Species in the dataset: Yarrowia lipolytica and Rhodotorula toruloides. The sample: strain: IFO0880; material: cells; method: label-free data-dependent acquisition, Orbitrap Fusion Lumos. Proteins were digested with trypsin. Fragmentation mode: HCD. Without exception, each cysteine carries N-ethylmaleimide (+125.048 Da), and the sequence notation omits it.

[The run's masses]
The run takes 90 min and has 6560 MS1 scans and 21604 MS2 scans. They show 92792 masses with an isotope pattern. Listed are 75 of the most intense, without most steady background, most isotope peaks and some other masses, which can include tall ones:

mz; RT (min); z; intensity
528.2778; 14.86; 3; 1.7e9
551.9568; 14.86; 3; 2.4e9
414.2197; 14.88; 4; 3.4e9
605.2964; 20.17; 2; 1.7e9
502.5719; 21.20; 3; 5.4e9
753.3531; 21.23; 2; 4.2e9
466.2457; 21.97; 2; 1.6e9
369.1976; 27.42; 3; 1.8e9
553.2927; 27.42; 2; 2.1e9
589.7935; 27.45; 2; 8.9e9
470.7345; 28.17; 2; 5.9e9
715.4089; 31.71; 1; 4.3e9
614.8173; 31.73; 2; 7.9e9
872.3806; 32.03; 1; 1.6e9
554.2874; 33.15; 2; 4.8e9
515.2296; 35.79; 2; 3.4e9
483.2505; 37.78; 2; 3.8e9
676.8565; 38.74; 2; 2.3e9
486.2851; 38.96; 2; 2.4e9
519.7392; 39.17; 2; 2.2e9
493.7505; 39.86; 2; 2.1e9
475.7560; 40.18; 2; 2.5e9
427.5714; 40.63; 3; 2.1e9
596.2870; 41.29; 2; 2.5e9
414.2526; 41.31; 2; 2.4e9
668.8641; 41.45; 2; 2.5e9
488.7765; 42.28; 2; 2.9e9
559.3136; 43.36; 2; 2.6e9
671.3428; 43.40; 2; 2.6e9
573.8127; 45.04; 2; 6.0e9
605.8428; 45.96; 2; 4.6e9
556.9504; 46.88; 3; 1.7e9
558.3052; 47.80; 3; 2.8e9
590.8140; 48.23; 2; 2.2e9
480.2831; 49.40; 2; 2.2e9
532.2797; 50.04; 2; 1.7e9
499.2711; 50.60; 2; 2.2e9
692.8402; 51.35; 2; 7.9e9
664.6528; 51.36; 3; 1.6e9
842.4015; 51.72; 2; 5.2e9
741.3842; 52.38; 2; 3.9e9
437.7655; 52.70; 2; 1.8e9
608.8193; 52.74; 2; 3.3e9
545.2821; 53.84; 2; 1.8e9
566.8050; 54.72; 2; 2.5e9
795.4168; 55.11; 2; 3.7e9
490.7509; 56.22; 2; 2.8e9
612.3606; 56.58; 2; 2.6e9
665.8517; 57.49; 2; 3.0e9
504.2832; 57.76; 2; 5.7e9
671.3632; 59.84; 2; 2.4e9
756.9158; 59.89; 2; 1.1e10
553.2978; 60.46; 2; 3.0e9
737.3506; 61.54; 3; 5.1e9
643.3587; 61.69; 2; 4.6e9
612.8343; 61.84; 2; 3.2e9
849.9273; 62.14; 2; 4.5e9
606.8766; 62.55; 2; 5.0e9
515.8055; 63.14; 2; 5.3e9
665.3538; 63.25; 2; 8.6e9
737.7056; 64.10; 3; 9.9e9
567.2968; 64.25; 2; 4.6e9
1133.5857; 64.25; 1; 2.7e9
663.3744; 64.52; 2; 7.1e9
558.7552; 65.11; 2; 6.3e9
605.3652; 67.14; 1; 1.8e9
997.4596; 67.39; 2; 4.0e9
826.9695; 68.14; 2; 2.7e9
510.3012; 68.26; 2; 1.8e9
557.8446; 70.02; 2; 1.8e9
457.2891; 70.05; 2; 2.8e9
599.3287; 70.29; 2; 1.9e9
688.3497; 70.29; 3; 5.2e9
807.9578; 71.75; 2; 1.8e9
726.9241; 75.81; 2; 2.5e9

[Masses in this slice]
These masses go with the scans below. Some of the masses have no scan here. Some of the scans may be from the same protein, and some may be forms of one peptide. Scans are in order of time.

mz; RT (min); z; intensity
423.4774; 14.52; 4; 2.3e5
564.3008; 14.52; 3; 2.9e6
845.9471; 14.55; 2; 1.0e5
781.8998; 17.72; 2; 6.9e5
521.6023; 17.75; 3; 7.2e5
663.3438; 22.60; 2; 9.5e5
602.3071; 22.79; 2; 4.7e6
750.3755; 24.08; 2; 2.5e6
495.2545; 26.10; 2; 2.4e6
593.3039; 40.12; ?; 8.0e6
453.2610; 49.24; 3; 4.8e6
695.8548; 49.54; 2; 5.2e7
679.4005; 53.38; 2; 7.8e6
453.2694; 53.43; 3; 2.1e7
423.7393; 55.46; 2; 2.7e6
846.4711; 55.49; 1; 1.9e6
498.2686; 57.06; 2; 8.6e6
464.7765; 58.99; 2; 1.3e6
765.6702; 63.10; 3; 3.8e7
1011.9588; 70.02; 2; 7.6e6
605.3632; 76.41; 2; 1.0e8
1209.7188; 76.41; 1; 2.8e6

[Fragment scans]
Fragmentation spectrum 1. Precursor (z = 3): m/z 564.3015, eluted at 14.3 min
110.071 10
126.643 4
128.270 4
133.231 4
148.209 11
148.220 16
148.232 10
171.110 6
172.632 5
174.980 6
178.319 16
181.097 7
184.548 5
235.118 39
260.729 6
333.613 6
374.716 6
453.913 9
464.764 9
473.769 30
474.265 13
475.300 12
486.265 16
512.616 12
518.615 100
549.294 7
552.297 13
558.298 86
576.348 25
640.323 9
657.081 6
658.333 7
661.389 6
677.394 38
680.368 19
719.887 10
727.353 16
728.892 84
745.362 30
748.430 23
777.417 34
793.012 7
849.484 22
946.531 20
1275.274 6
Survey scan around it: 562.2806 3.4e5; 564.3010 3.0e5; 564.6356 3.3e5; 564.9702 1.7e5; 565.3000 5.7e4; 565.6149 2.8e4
Top candidate: HPPPAASSPTATTATRK
Confidence: 99%
Source protein: Alpha/Beta hydrolase fold (FGENESH: predicted gene_1.489, A0A0K3C726)
Peak assignments: 110.071 [imm H] | 235.118 [b2] | 374.716 [y7^2] | 453.913 [y14^3] | 464.764 [y9-H2O^2] | 473.769 [y9^2] | 475.300 [y4] | 486.265 [y15^3] | 518.615 [y16^3] | 558.298 [parent-H2O^3] | 576.348 [y5] | 640.323 [b7-H2O] | 658.333 [b7] | 677.394 [y6] | 680.368 [y14^2] | 719.887 [y15-H2O^2] | 727.353 [b8-H2O] | 728.892 [y15^2] | 745.362 [b8] | 748.430 [y7] | 777.417 [y16^2] | 849.484 [y8] | 946.531 [y9]

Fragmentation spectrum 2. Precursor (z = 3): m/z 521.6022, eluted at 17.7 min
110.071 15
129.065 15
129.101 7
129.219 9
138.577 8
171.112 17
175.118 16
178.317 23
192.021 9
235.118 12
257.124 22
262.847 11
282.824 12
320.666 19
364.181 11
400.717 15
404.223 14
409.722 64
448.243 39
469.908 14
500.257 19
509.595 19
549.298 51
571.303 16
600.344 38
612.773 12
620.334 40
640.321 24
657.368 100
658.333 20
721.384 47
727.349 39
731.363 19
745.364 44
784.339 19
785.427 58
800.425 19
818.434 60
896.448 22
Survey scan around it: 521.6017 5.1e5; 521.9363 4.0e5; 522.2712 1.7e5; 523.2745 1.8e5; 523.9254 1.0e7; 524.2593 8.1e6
Compared with scan 1, this peptide measures about 128.10 Da lighter. The peaks in common include scan 1's b2, b7 and b8. Shifted by that mass: that scan's y5 to 448.243 (y4 here), y6 to 549.298 (y5 here), y7 to 620.334 (y6 here), y8 to 721.384 (y7 here), y9 to 818.434 (y8 here).
Top candidate: HPPPAASSPTATTATR
Confidence: 99%
Source protein: Alpha/Beta hydrolase fold (FGENESH: predicted gene_1.489, A0A0K3C726)
Peak assignments: 110.071 [imm H] | 175.118 [y1] | 235.118 [b2] | 320.666 [b7-H2O^2] | 364.181 [b8-H2O^2] | 400.717 [y8-H2O^2] | 409.722 [y8^2] | 448.243 [y4] | 500.257 [b5] | 549.298 [y5] | 571.303 [b6] | 620.334 [y6] | 640.321 [b7-H2O] | 658.333 [b7] | 721.384 [y7] | 727.349 [b8-H2O] | 745.364 [b8] | 800.425 [y8-H2O] | 818.434 [y8]

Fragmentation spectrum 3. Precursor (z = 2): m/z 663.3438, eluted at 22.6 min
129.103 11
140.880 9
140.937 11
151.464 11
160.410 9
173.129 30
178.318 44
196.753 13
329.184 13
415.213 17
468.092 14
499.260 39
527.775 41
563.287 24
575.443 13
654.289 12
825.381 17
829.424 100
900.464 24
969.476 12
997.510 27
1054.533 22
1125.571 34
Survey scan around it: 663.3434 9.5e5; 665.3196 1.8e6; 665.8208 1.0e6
Top candidate: TVAGPAPTQSPGSR
Confidence: 90%
Source protein: Alpha/Beta hydrolase fold (FGENESH: predicted gene_1.489, A0A0K3C726)
Peak assignments: 173.129 [a2] | 329.184 [b4] | 415.213 [y8^2] | 499.260 [y10^2] | 527.775 [y11^2] | 563.287 [y12^2] | 829.424 [y8] | 900.464 [y9] | 997.510 [y10] | 1054.533 [y11] | 1125.571 [y12]

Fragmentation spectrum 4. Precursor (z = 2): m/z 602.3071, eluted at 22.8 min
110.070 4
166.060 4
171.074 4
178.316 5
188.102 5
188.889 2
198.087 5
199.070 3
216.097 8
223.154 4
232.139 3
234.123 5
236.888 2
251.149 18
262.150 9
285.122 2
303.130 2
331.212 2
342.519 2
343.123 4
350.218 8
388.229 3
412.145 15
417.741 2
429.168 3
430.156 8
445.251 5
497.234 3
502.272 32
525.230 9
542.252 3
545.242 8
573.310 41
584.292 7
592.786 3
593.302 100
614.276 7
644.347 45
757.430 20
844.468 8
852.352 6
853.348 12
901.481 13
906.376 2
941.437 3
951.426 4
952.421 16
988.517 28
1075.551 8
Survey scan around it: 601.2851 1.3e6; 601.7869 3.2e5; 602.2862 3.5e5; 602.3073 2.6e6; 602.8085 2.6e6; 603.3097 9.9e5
Top candidate: QSSGSLAAGGGVGR
Confidence: 99%
Source protein: WD40-repeat-containing domain protein (FGENESH: predicted gene_12.160, A0A0K3CKE5)
Peak assignments: 188.102 [a2] | 198.087 [b2-H2O] | 199.070 [b2-NH3] | 216.097 [b2] | 232.139 [y2] | 285.122 [b3-H2O] | 303.130 [b3] | 331.212 [y3] | 343.123 [b4-NH3] | 388.229 [y4] | 429.168 [b5-H2O] | 430.156 [b5-NH3] | 445.251 [y5] | 502.272 [y6] | 542.252 [b6-H2O] | 573.310 [y7] | 593.302 [parent-H2O^2] | 614.276 [b7-NH3] | 644.347 [y8] | 757.430 [y9] | 844.468 [y10] | 901.481 [y11] | 988.517 [y12] | 1075.551 [y13]

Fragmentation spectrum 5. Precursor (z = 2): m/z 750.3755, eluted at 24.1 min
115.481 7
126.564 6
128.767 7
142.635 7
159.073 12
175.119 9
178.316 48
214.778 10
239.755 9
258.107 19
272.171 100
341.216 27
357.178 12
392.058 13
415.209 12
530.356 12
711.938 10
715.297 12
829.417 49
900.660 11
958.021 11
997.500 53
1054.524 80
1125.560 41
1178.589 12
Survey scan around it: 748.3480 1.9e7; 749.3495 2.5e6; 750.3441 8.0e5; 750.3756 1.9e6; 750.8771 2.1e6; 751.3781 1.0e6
Against scan 3, this peptide measures about 174.06 Da heavier. Shared peaks include that scan's y8, y8^2, y11 and y12.
Top candidate: SSTVAGPAPTQSPGSR
Confidence: 90%
Source protein: Alpha/Beta hydrolase fold (FGENESH: predicted gene_1.489, A0A0K3C726)
Peak assignments: 175.119 [y1] | 258.107 [b3-H2O] | 357.178 [b4-H2O] | 415.209 [y8^2] | 829.417 [y8] | 997.500 [b11] | 1054.524 [y11] | 1125.560 [y12]

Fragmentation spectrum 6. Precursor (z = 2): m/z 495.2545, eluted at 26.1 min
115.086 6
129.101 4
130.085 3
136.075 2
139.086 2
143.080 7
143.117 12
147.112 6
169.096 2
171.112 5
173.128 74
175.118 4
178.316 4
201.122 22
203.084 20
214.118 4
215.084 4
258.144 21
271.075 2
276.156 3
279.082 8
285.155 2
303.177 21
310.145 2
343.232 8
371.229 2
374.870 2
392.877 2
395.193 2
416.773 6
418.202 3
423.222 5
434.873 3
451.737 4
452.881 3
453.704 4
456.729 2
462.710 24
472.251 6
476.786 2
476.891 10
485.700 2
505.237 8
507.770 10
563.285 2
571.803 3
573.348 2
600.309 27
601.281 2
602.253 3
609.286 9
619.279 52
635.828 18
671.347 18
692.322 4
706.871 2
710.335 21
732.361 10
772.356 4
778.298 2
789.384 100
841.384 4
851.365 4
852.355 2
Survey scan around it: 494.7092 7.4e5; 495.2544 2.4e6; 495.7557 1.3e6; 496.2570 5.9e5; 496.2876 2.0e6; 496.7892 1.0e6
Top candidate: SLGINSDQR
Confidence: 99%
Source protein: WD40-repeat-containing domain protein (FGENESH: predicted gene_12.160, A0A0K3CKE5)
Peak assignments: 143.117 [internal LG-CO] | 171.112 [internal LG] | 173.128 [a2] | 175.118 [y1] | 201.122 [b2] | 258.144 [b3] | 285.155 [internal GIN] | 303.177 [y2] | 310.145 [y5^2] | 343.232 [a4] | 371.229 [b4] | 395.193 [y7^2] | 418.202 [y3] | 451.737 [y8^2] | 505.237 [y4] | 602.253 [y5-NH3] | 619.279 [y5] | 732.361 [y6] | 772.356 [y7-NH3] | 789.384 [y7]

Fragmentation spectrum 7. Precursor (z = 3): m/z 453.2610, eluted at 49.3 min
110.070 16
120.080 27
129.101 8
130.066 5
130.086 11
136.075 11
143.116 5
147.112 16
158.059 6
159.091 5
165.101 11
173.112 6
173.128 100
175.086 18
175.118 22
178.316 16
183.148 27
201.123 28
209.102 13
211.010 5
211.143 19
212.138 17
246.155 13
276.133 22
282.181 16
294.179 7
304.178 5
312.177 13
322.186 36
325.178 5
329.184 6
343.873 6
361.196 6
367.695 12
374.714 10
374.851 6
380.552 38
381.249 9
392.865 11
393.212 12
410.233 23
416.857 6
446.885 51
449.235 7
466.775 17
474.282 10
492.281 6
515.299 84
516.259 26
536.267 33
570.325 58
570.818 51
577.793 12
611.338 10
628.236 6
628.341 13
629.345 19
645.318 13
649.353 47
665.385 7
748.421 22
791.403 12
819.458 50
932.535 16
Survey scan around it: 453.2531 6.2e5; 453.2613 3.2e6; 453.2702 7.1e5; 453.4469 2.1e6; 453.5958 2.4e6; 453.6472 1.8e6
Top candidate: SLQPLAVLSHHR
Confidence: 99%
Source protein: ASTRA-associated protein 1 (FGENESH: predicted gene_3.59, A0A0K3CAS3)
Peak assignments: 110.070 [imm H] | 173.128 [a2] | 175.118 [y1] | 183.148 [internal PL-CO] | 201.123 [b2] | 211.143 [internal PL] | 282.181 [internal PLA] | 312.177 [y2] | 325.178 [y5^2] | 329.184 [b3] | 374.714 [y6^2] | 381.249 [internal PLAV] | 410.233 [y7^2] | 449.235 [y3] | 466.775 [y8^2] | 515.299 [y9^2] | 536.267 [y4] | 570.325 [y10-H2O^2] | 570.818 [y10-NH3^2] | 649.353 [y5] | 748.421 [y6] | 819.458 [y7] | 932.535 [y8]

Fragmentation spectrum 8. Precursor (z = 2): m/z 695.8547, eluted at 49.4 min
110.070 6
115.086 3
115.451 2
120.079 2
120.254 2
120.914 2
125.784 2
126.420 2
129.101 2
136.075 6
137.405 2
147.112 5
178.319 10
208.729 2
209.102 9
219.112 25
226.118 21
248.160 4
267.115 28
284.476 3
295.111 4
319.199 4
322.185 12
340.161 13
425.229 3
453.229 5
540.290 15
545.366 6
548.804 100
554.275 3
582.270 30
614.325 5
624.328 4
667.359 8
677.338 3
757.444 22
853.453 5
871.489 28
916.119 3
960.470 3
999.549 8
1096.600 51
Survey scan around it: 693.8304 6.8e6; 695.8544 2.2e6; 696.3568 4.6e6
Top candidate: YMPQNPDLIATK
Confidence: 99%
Source protein: RHTO0S03e11672g1_1 (RHTO0S_03e11672g, A0A061AM70)
Peak assignments: 129.101 [y1-H2O] | 136.075 [imm Y] | 147.112 [y1] | 226.118 [internal PQ] | 248.160 [y2] | 267.115 [a2] | 295.111 [b2] | 319.199 [y3] | 322.185 [y6-NH3^2] | 340.161 [internal PQN] | 540.290 [y10-NH3^2] | 545.366 [y5] | 548.804 [y10^2] | 614.325 [y11^2] | 757.444 [y7] | 871.489 [y8] | 999.549 [y9] | 1096.600 [y10]

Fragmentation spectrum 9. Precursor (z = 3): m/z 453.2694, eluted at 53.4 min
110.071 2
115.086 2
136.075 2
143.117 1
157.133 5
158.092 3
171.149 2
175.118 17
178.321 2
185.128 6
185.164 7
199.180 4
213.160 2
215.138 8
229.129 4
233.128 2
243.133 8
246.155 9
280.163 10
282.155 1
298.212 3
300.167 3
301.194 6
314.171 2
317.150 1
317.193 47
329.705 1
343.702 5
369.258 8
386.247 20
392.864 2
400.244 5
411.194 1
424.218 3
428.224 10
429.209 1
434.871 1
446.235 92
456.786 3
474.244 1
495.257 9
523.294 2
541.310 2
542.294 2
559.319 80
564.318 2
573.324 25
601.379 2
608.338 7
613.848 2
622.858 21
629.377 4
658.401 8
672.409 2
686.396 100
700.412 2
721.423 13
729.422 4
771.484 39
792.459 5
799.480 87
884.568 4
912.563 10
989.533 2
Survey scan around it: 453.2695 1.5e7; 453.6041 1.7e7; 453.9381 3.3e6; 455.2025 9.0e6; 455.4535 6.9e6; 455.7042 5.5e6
Top candidate: LVRPYGILEAAR
Confidence: 99%
Source protein: Small subunit of acetolactate synthase-domain containing protein (FGENESH: predicted gene_11.97, A0A0K3CMP7)
Peak assignments: 136.075 [imm Y] | 158.092 [y1-NH3] | 175.118 [y1] | 185.164 [a2] | 213.160 [b2] | 215.138 [internal LE-CO] | 229.129 [y2-NH3] | 243.133 [internal LE] | 246.155 [y2] | 280.163 [y5^2] | 300.167 [y3-NH3] | 314.171 [internal LEA] | 317.193 [y3] | 343.702 [b6^2] | 369.258 [b3] | 400.244 [b7^2] | 428.224 [y4-H2O] | 429.209 [y4-NH3] | 446.235 [y4] | 456.786 [b8^2] | 474.244 [internal RPYG] | 541.310 [y5-H2O] | 542.294 [y5-NH3] | 559.319 [y5] | 564.318 [y10-H2O^2] | 573.324 [y10^2] | 601.379 [a5] | 613.848 [y11-H2O^2] | 622.858 [y11^2] | 629.377 [b5] | 658.401 [a6] | 672.409 [y6] | 686.396 [b6] | 729.422 [y7] | 771.484 [a7] | 799.480 [b7] | 884.568 [a8] | 912.563 [b8] | 989.533 [y9]

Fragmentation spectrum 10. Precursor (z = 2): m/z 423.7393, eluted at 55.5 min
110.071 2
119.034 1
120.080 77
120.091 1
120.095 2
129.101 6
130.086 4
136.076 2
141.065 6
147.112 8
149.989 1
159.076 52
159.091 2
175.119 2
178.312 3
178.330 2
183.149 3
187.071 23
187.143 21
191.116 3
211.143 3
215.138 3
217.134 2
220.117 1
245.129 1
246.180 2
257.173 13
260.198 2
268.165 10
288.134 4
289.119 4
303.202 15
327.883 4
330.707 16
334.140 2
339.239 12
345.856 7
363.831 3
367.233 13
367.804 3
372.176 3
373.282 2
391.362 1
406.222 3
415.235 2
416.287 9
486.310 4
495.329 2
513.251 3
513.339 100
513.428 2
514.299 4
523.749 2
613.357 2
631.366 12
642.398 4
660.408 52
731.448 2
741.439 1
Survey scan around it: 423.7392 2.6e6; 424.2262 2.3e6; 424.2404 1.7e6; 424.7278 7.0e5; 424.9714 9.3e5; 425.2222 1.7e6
Top candidate: DAFPLGVK
Confidence: 99%
Source protein: ASTRA-associated protein 1 (FGENESH: predicted gene_3.59, A0A0K3CAS3)
Peak assignments: 120.080 [imm F] | 129.101 [y1-H2O] | 130.086 [y1-NH3] | 147.112 [y1] | 159.076 [a2] | 183.149 [internal PL-CO] | 187.071 [b2] | 211.143 [internal PL] | 217.134 [internal FP-CO] | 245.129 [internal FP] | 246.180 [y2] | 257.173 [y5^2] | 268.165 [internal PLG] | 303.202 [y3] | 330.707 [y6^2] | 334.140 [b3] | 367.233 [internal PLGV] | 415.235 [internal FPLG] | 416.287 [y4] | 513.339 [y5] | 660.408 [y6] | 731.448 [y7]

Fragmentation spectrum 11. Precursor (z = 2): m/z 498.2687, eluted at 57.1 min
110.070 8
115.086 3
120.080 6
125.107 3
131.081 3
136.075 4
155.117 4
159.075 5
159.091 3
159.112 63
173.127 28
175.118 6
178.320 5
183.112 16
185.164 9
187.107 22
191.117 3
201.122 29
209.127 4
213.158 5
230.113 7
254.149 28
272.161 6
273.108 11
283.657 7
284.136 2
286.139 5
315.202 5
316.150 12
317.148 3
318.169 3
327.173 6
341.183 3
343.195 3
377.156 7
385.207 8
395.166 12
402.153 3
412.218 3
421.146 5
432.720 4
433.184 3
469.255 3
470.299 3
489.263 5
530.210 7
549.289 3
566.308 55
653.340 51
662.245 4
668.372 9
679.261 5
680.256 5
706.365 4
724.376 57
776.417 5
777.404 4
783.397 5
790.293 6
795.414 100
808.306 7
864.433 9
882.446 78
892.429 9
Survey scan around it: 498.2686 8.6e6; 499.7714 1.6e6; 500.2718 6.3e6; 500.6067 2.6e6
Top candidate: LSAASPFFR
Confidence: 99%
Source protein: Alpha/Beta hydrolase fold (FGENESH: predicted gene_1.489, A0A0K3C726)
Peak assignments: 120.080 [imm F] | 131.081 [internal SA-CO] | 159.075 [internal SA] | 173.127 [a2] | 175.118 [y1] | 183.112 [b2-H2O] | 201.122 [b2] | 230.113 [internal SAA] | 254.149 [b3-H2O] | 272.161 [b3] | 283.657 [y4^2] | 315.202 [a4] | 318.169 [y5-H2O^2] | 327.173 [y5^2] | 343.195 [b4] | 412.218 [b5-H2O] | 432.720 [y8-H2O^2] | 469.255 [y3] | 489.263 [parent-H2O^2] | 566.308 [y4] | 653.340 [y5] | 706.365 [y6-H2O] | 724.376 [y6] | 777.404 [y7-H2O] | 795.414 [y7] | 864.433 [y8-H2O] | 882.446 [y8]

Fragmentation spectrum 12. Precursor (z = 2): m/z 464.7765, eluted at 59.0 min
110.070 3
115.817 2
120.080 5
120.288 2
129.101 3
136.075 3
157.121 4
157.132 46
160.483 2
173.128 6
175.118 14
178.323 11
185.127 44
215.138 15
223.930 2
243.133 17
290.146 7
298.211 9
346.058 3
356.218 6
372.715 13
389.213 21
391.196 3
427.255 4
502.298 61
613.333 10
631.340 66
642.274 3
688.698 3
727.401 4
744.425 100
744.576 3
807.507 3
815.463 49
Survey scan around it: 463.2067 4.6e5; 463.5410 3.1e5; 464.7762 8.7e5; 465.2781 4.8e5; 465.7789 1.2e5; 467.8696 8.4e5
Top candidate: LAIEVLDR
Confidence: 98%
Source protein: DNA recombination/repair protein RecA/RadB, ATP-binding domain containing protein (Rt10032_c07g3061, A0A511KHW4)
Peak assignments: 157.132 [a2] | 175.118 [y1] | 185.127 [b2] | 215.138 [internal IE-CO] | 243.133 [internal IE] | 290.146 [y2] | 298.211 [b3] | 372.715 [y6^2] | 427.255 [b4] | 502.298 [y4] | 613.333 [y5-H2O] | 631.340 [y5] | 727.401 [y6-NH3] | 744.425 [y6] | 815.463 [y7]

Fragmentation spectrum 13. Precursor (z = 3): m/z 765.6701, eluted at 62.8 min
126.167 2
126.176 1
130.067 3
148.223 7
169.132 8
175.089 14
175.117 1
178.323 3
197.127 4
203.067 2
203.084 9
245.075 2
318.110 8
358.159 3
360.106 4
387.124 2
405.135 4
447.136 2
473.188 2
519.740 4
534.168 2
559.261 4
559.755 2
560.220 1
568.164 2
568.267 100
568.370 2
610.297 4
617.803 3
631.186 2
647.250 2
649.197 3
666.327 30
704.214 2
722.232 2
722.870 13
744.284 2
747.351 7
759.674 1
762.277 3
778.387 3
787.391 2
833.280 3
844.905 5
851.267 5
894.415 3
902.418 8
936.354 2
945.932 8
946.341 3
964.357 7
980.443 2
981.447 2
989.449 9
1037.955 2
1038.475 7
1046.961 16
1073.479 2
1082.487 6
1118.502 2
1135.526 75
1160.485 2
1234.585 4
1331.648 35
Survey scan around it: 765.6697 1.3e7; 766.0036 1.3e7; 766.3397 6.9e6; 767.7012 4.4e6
Top candidate: MADSSDDELPVPGSFHNFSSR
Confidence: 99%
Source protein: ubiquitinyl hydrolase 1 (FGENESH: predicted gene_1.391, A0A0K3C7S1)
Peak assignments: 169.132 [internal PV-CO] | 175.089 [a2] | 175.117 [y1] | 197.127 [internal PV] | 203.067 [internal DS] | 203.084 [b2] | 245.075 [internal DE] | 318.110 [b3] | 358.159 [internal DEL] | 360.106 [internal DDE] | 447.136 [internal SDDE] | 473.188 [internal DDEL] | 519.740 [y9^2] | 559.261 [y10-H2O^2] | 559.755 [y10-NH3^2] | 568.267 [y10^2] | 610.297 [y5] | 617.803 [y11^2] | 666.327 [y12^2] | 704.214 [b7-H2O] | 722.232 [b7] | 722.870 [y13^2] | 747.351 [y6] | 759.674 [parent-H2O^3] | 778.387 [y14-H2O^2] | 787.391 [y14^2] | 844.905 [y15^2] | 851.267 [b8] | 894.415 [y7] | 902.418 [y16^2] | 936.354 [a9] | 945.932 [y17^2] | 946.341 [b9-H2O] | 964.357 [b9] | 980.443 [y18-H2O^2] | 981.447 [y8] | 989.449 [y18^2] | 1037.955 [y19-H2O^2] | 1038.475 [y9] | 1046.961 [y19^2] | 1073.479 [y20-H2O^2] | 1082.487 [y20^2] | 1118.502 [y10-NH3] | 1135.526 [y10] | 1160.485 [b11] | 1234.585 [y11] | 1331.648 [y12]

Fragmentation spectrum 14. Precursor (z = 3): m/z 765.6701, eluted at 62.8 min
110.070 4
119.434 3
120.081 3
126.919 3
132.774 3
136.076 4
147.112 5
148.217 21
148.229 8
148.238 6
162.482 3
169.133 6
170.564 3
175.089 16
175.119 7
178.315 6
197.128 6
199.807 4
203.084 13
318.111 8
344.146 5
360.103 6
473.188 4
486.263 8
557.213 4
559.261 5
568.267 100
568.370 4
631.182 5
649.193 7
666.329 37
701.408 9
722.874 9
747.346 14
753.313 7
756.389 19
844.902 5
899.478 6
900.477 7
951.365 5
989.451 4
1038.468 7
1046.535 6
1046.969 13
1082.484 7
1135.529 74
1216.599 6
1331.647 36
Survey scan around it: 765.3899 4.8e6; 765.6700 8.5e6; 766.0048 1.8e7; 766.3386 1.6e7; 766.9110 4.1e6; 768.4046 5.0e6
Same precursor as scan 13 and at about the same time. The peaks in common include that scan's y10^2, y12, y12^2, y13^2, y15^2, y18^2, y19^2 and y20^2.
Top candidate: MADSSDDELPVPGSFHNFSSR
Confidence: 99%
Source protein: ubiquitinyl hydrolase 1 (FGENESH: predicted gene_1.391, A0A0K3C7S1)
Peak assignments: 110.070 [imm H] | 120.081 [imm F] | 169.133 [internal PV-CO] | 175.089 [a2] | 175.119 [y1] | 197.128 [internal PV] | 203.084 [b2] | 318.111 [b3] | 360.103 [internal DDE] | 473.188 [internal DDEL] | 559.261 [y10-H2O^2] | 568.267 [y10^2] | 666.329 [y12^2] | 722.874 [y13^2] | 747.346 [y6] | 844.902 [y15^2] | 989.451 [y18^2] | 1038.468 [y9] | 1046.969 [y19^2] | 1082.484 [y20^2] | 1135.529 [y10] | 1216.599 [y11-H2O] | 1331.647 [y12]

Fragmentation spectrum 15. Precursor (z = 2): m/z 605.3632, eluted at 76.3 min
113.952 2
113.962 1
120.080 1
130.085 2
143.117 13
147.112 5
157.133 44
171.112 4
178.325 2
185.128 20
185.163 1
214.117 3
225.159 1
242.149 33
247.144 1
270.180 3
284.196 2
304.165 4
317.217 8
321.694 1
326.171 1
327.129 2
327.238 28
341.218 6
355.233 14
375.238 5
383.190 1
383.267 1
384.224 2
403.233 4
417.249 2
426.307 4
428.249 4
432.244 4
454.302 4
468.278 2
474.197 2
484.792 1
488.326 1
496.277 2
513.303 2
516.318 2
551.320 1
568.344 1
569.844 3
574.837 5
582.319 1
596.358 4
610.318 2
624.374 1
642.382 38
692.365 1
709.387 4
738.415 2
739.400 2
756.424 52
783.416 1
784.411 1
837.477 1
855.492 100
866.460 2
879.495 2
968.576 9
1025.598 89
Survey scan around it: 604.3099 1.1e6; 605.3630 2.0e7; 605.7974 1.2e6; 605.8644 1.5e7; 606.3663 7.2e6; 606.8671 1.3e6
Top candidate: ALGIVNPLDGIK
Confidence: 99%
Source protein: Cell cycle checkpoint protein rad17 (Rt10032_c14g5241, A0A511KNX7)
Peak assignments: 130.085 [y1-NH3] | 143.117 [internal LG-CO] | 147.112 [y1] | 157.133 [a2] | 171.112 [internal LG] | 185.128 [b2] | 214.117 [internal VN] | 242.149 [b3] | 270.180 [internal GIV] | 284.196 [internal LGI] | 317.217 [y3] | 321.694 [y6^2] | 326.171 [internal PLD] | 327.238 [a4] | 355.233 [b4] | 383.190 [internal PLDG] | 383.267 [internal LGIV] | 384.224 [internal GIVN] | 426.307 [a5] | 428.249 [y8^2] | 432.244 [y4] | 454.302 [b5] | 484.792 [y9^2] | 496.277 [internal PLDGI] | 513.303 [y10^2] | 551.320 [b6-NH3] | 568.344 [b6] | 569.844 [y11^2] | 596.358 [parent-H2O^2] | 624.374 [y6-H2O] | 642.382 [y6] | 738.415 [y7-H2O] | 739.400 [y7-NH3] | 756.424 [y7] | 837.477 [y8-H2O] | 855.492 [y8] | 968.576 [y9] | 1025.598 [y10]

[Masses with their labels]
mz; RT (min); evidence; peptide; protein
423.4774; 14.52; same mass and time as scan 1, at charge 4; HPPPAASSPTATTATRK; Alpha/Beta hydrolase fold (A0A0K3C726)
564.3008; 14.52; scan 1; HPPPAASSPTATTATRK; Alpha/Beta hydrolase fold (A0A0K3C726)
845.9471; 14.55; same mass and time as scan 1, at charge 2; HPPPAASSPTATTATRK; Alpha/Beta hydrolase fold (A0A0K3C726)
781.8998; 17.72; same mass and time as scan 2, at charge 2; HPPPAASSPTATTATR; Alpha/Beta hydrolase fold (A0A0K3C726)
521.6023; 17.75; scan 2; HPPPAASSPTATTATR; Alpha/Beta hydrolase fold (A0A0K3C726)
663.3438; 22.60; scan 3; TVAGPAPTQSPGSR; Alpha/Beta hydrolase fold (A0A0K3C726)
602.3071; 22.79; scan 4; QSSGSLAAGGGVGR; WD40-repeat-containing domain protein (A0A0K3CKE5)
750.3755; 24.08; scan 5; SSTVAGPAPTQSPGSR; Alpha/Beta hydrolase fold (A0A0K3C726)
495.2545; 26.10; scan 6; SLGINSDQR; WD40-repeat-containing domain protein (A0A0K3CKE5)
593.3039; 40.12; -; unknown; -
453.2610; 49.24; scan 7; SLQPLAVLSHHR; ASTRA-associated protein 1 (A0A0K3CAS3)
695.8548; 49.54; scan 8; YMPQNPDLIATK; RHTO0S03e11672g1_1 (A0A061AM70)
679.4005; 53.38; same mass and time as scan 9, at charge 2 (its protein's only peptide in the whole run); LVRPYGILEAAR; Small subunit of acetolactate synthase-domain containing protein (A0A0K3CMP7) (rests on one peptide)
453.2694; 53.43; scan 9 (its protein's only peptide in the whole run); LVRPYGILEAAR; Small subunit of acetolactate synthase-domain containing protein (A0A0K3CMP7) (rests on one peptide)
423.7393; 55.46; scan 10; DAFPLGVK; ASTRA-associated protein 1 (A0A0K3CAS3)
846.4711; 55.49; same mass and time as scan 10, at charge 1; DAFPLGVK; ASTRA-associated protein 1 (A0A0K3CAS3)
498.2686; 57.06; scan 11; LSAASPFFR; Alpha/Beta hydrolase fold (A0A0K3C726)
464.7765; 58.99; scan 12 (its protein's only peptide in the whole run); LAIEVLDR; DNA recombination/repair protein RecA/RadB, ATP-binding domain containing protein (A0A511KHW4) (rests on one peptide)
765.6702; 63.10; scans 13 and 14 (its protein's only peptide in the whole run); MADSSDDELPVPGSFHNFSSR; ubiquitinyl hydrolase 1 (A0A0K3C7S1) (rests on one peptide)
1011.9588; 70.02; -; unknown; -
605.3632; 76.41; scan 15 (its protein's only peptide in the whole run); ALGIVNPLDGIK; Cell cycle checkpoint protein rad17 (A0A511KNX7) (rests on one peptide)
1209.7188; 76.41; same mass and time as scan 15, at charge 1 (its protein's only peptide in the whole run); ALGIVNPLDGIK; Cell cycle checkpoint protein rad17 (A0A511KNX7) (rests on one peptide)

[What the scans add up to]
- Scans 1, 2, 3, 5 and 11: 5 peptides of Alpha/Beta hydrolase fold (FGENESH: predicted gene_1.489, A0A0K3C726). These scans cover residues 592-600, 669-685 and 688-703 of its 774 residues.
- Scans 4 and 6: 2 peptides of WD40-repeat-containing domain protein (FGENESH: predicted gene_12.160, A0A0K3CKE5). These scans cover residues 100-113 and 187-195 of its 599 residues.
- Scans 7 and 10: 2 peptides of ASTRA-associated protein 1 (FGENESH: predicted gene_3.59, A0A0K3CAS3). These scans cover residues 202-209 and 404-415 of its 478 residues.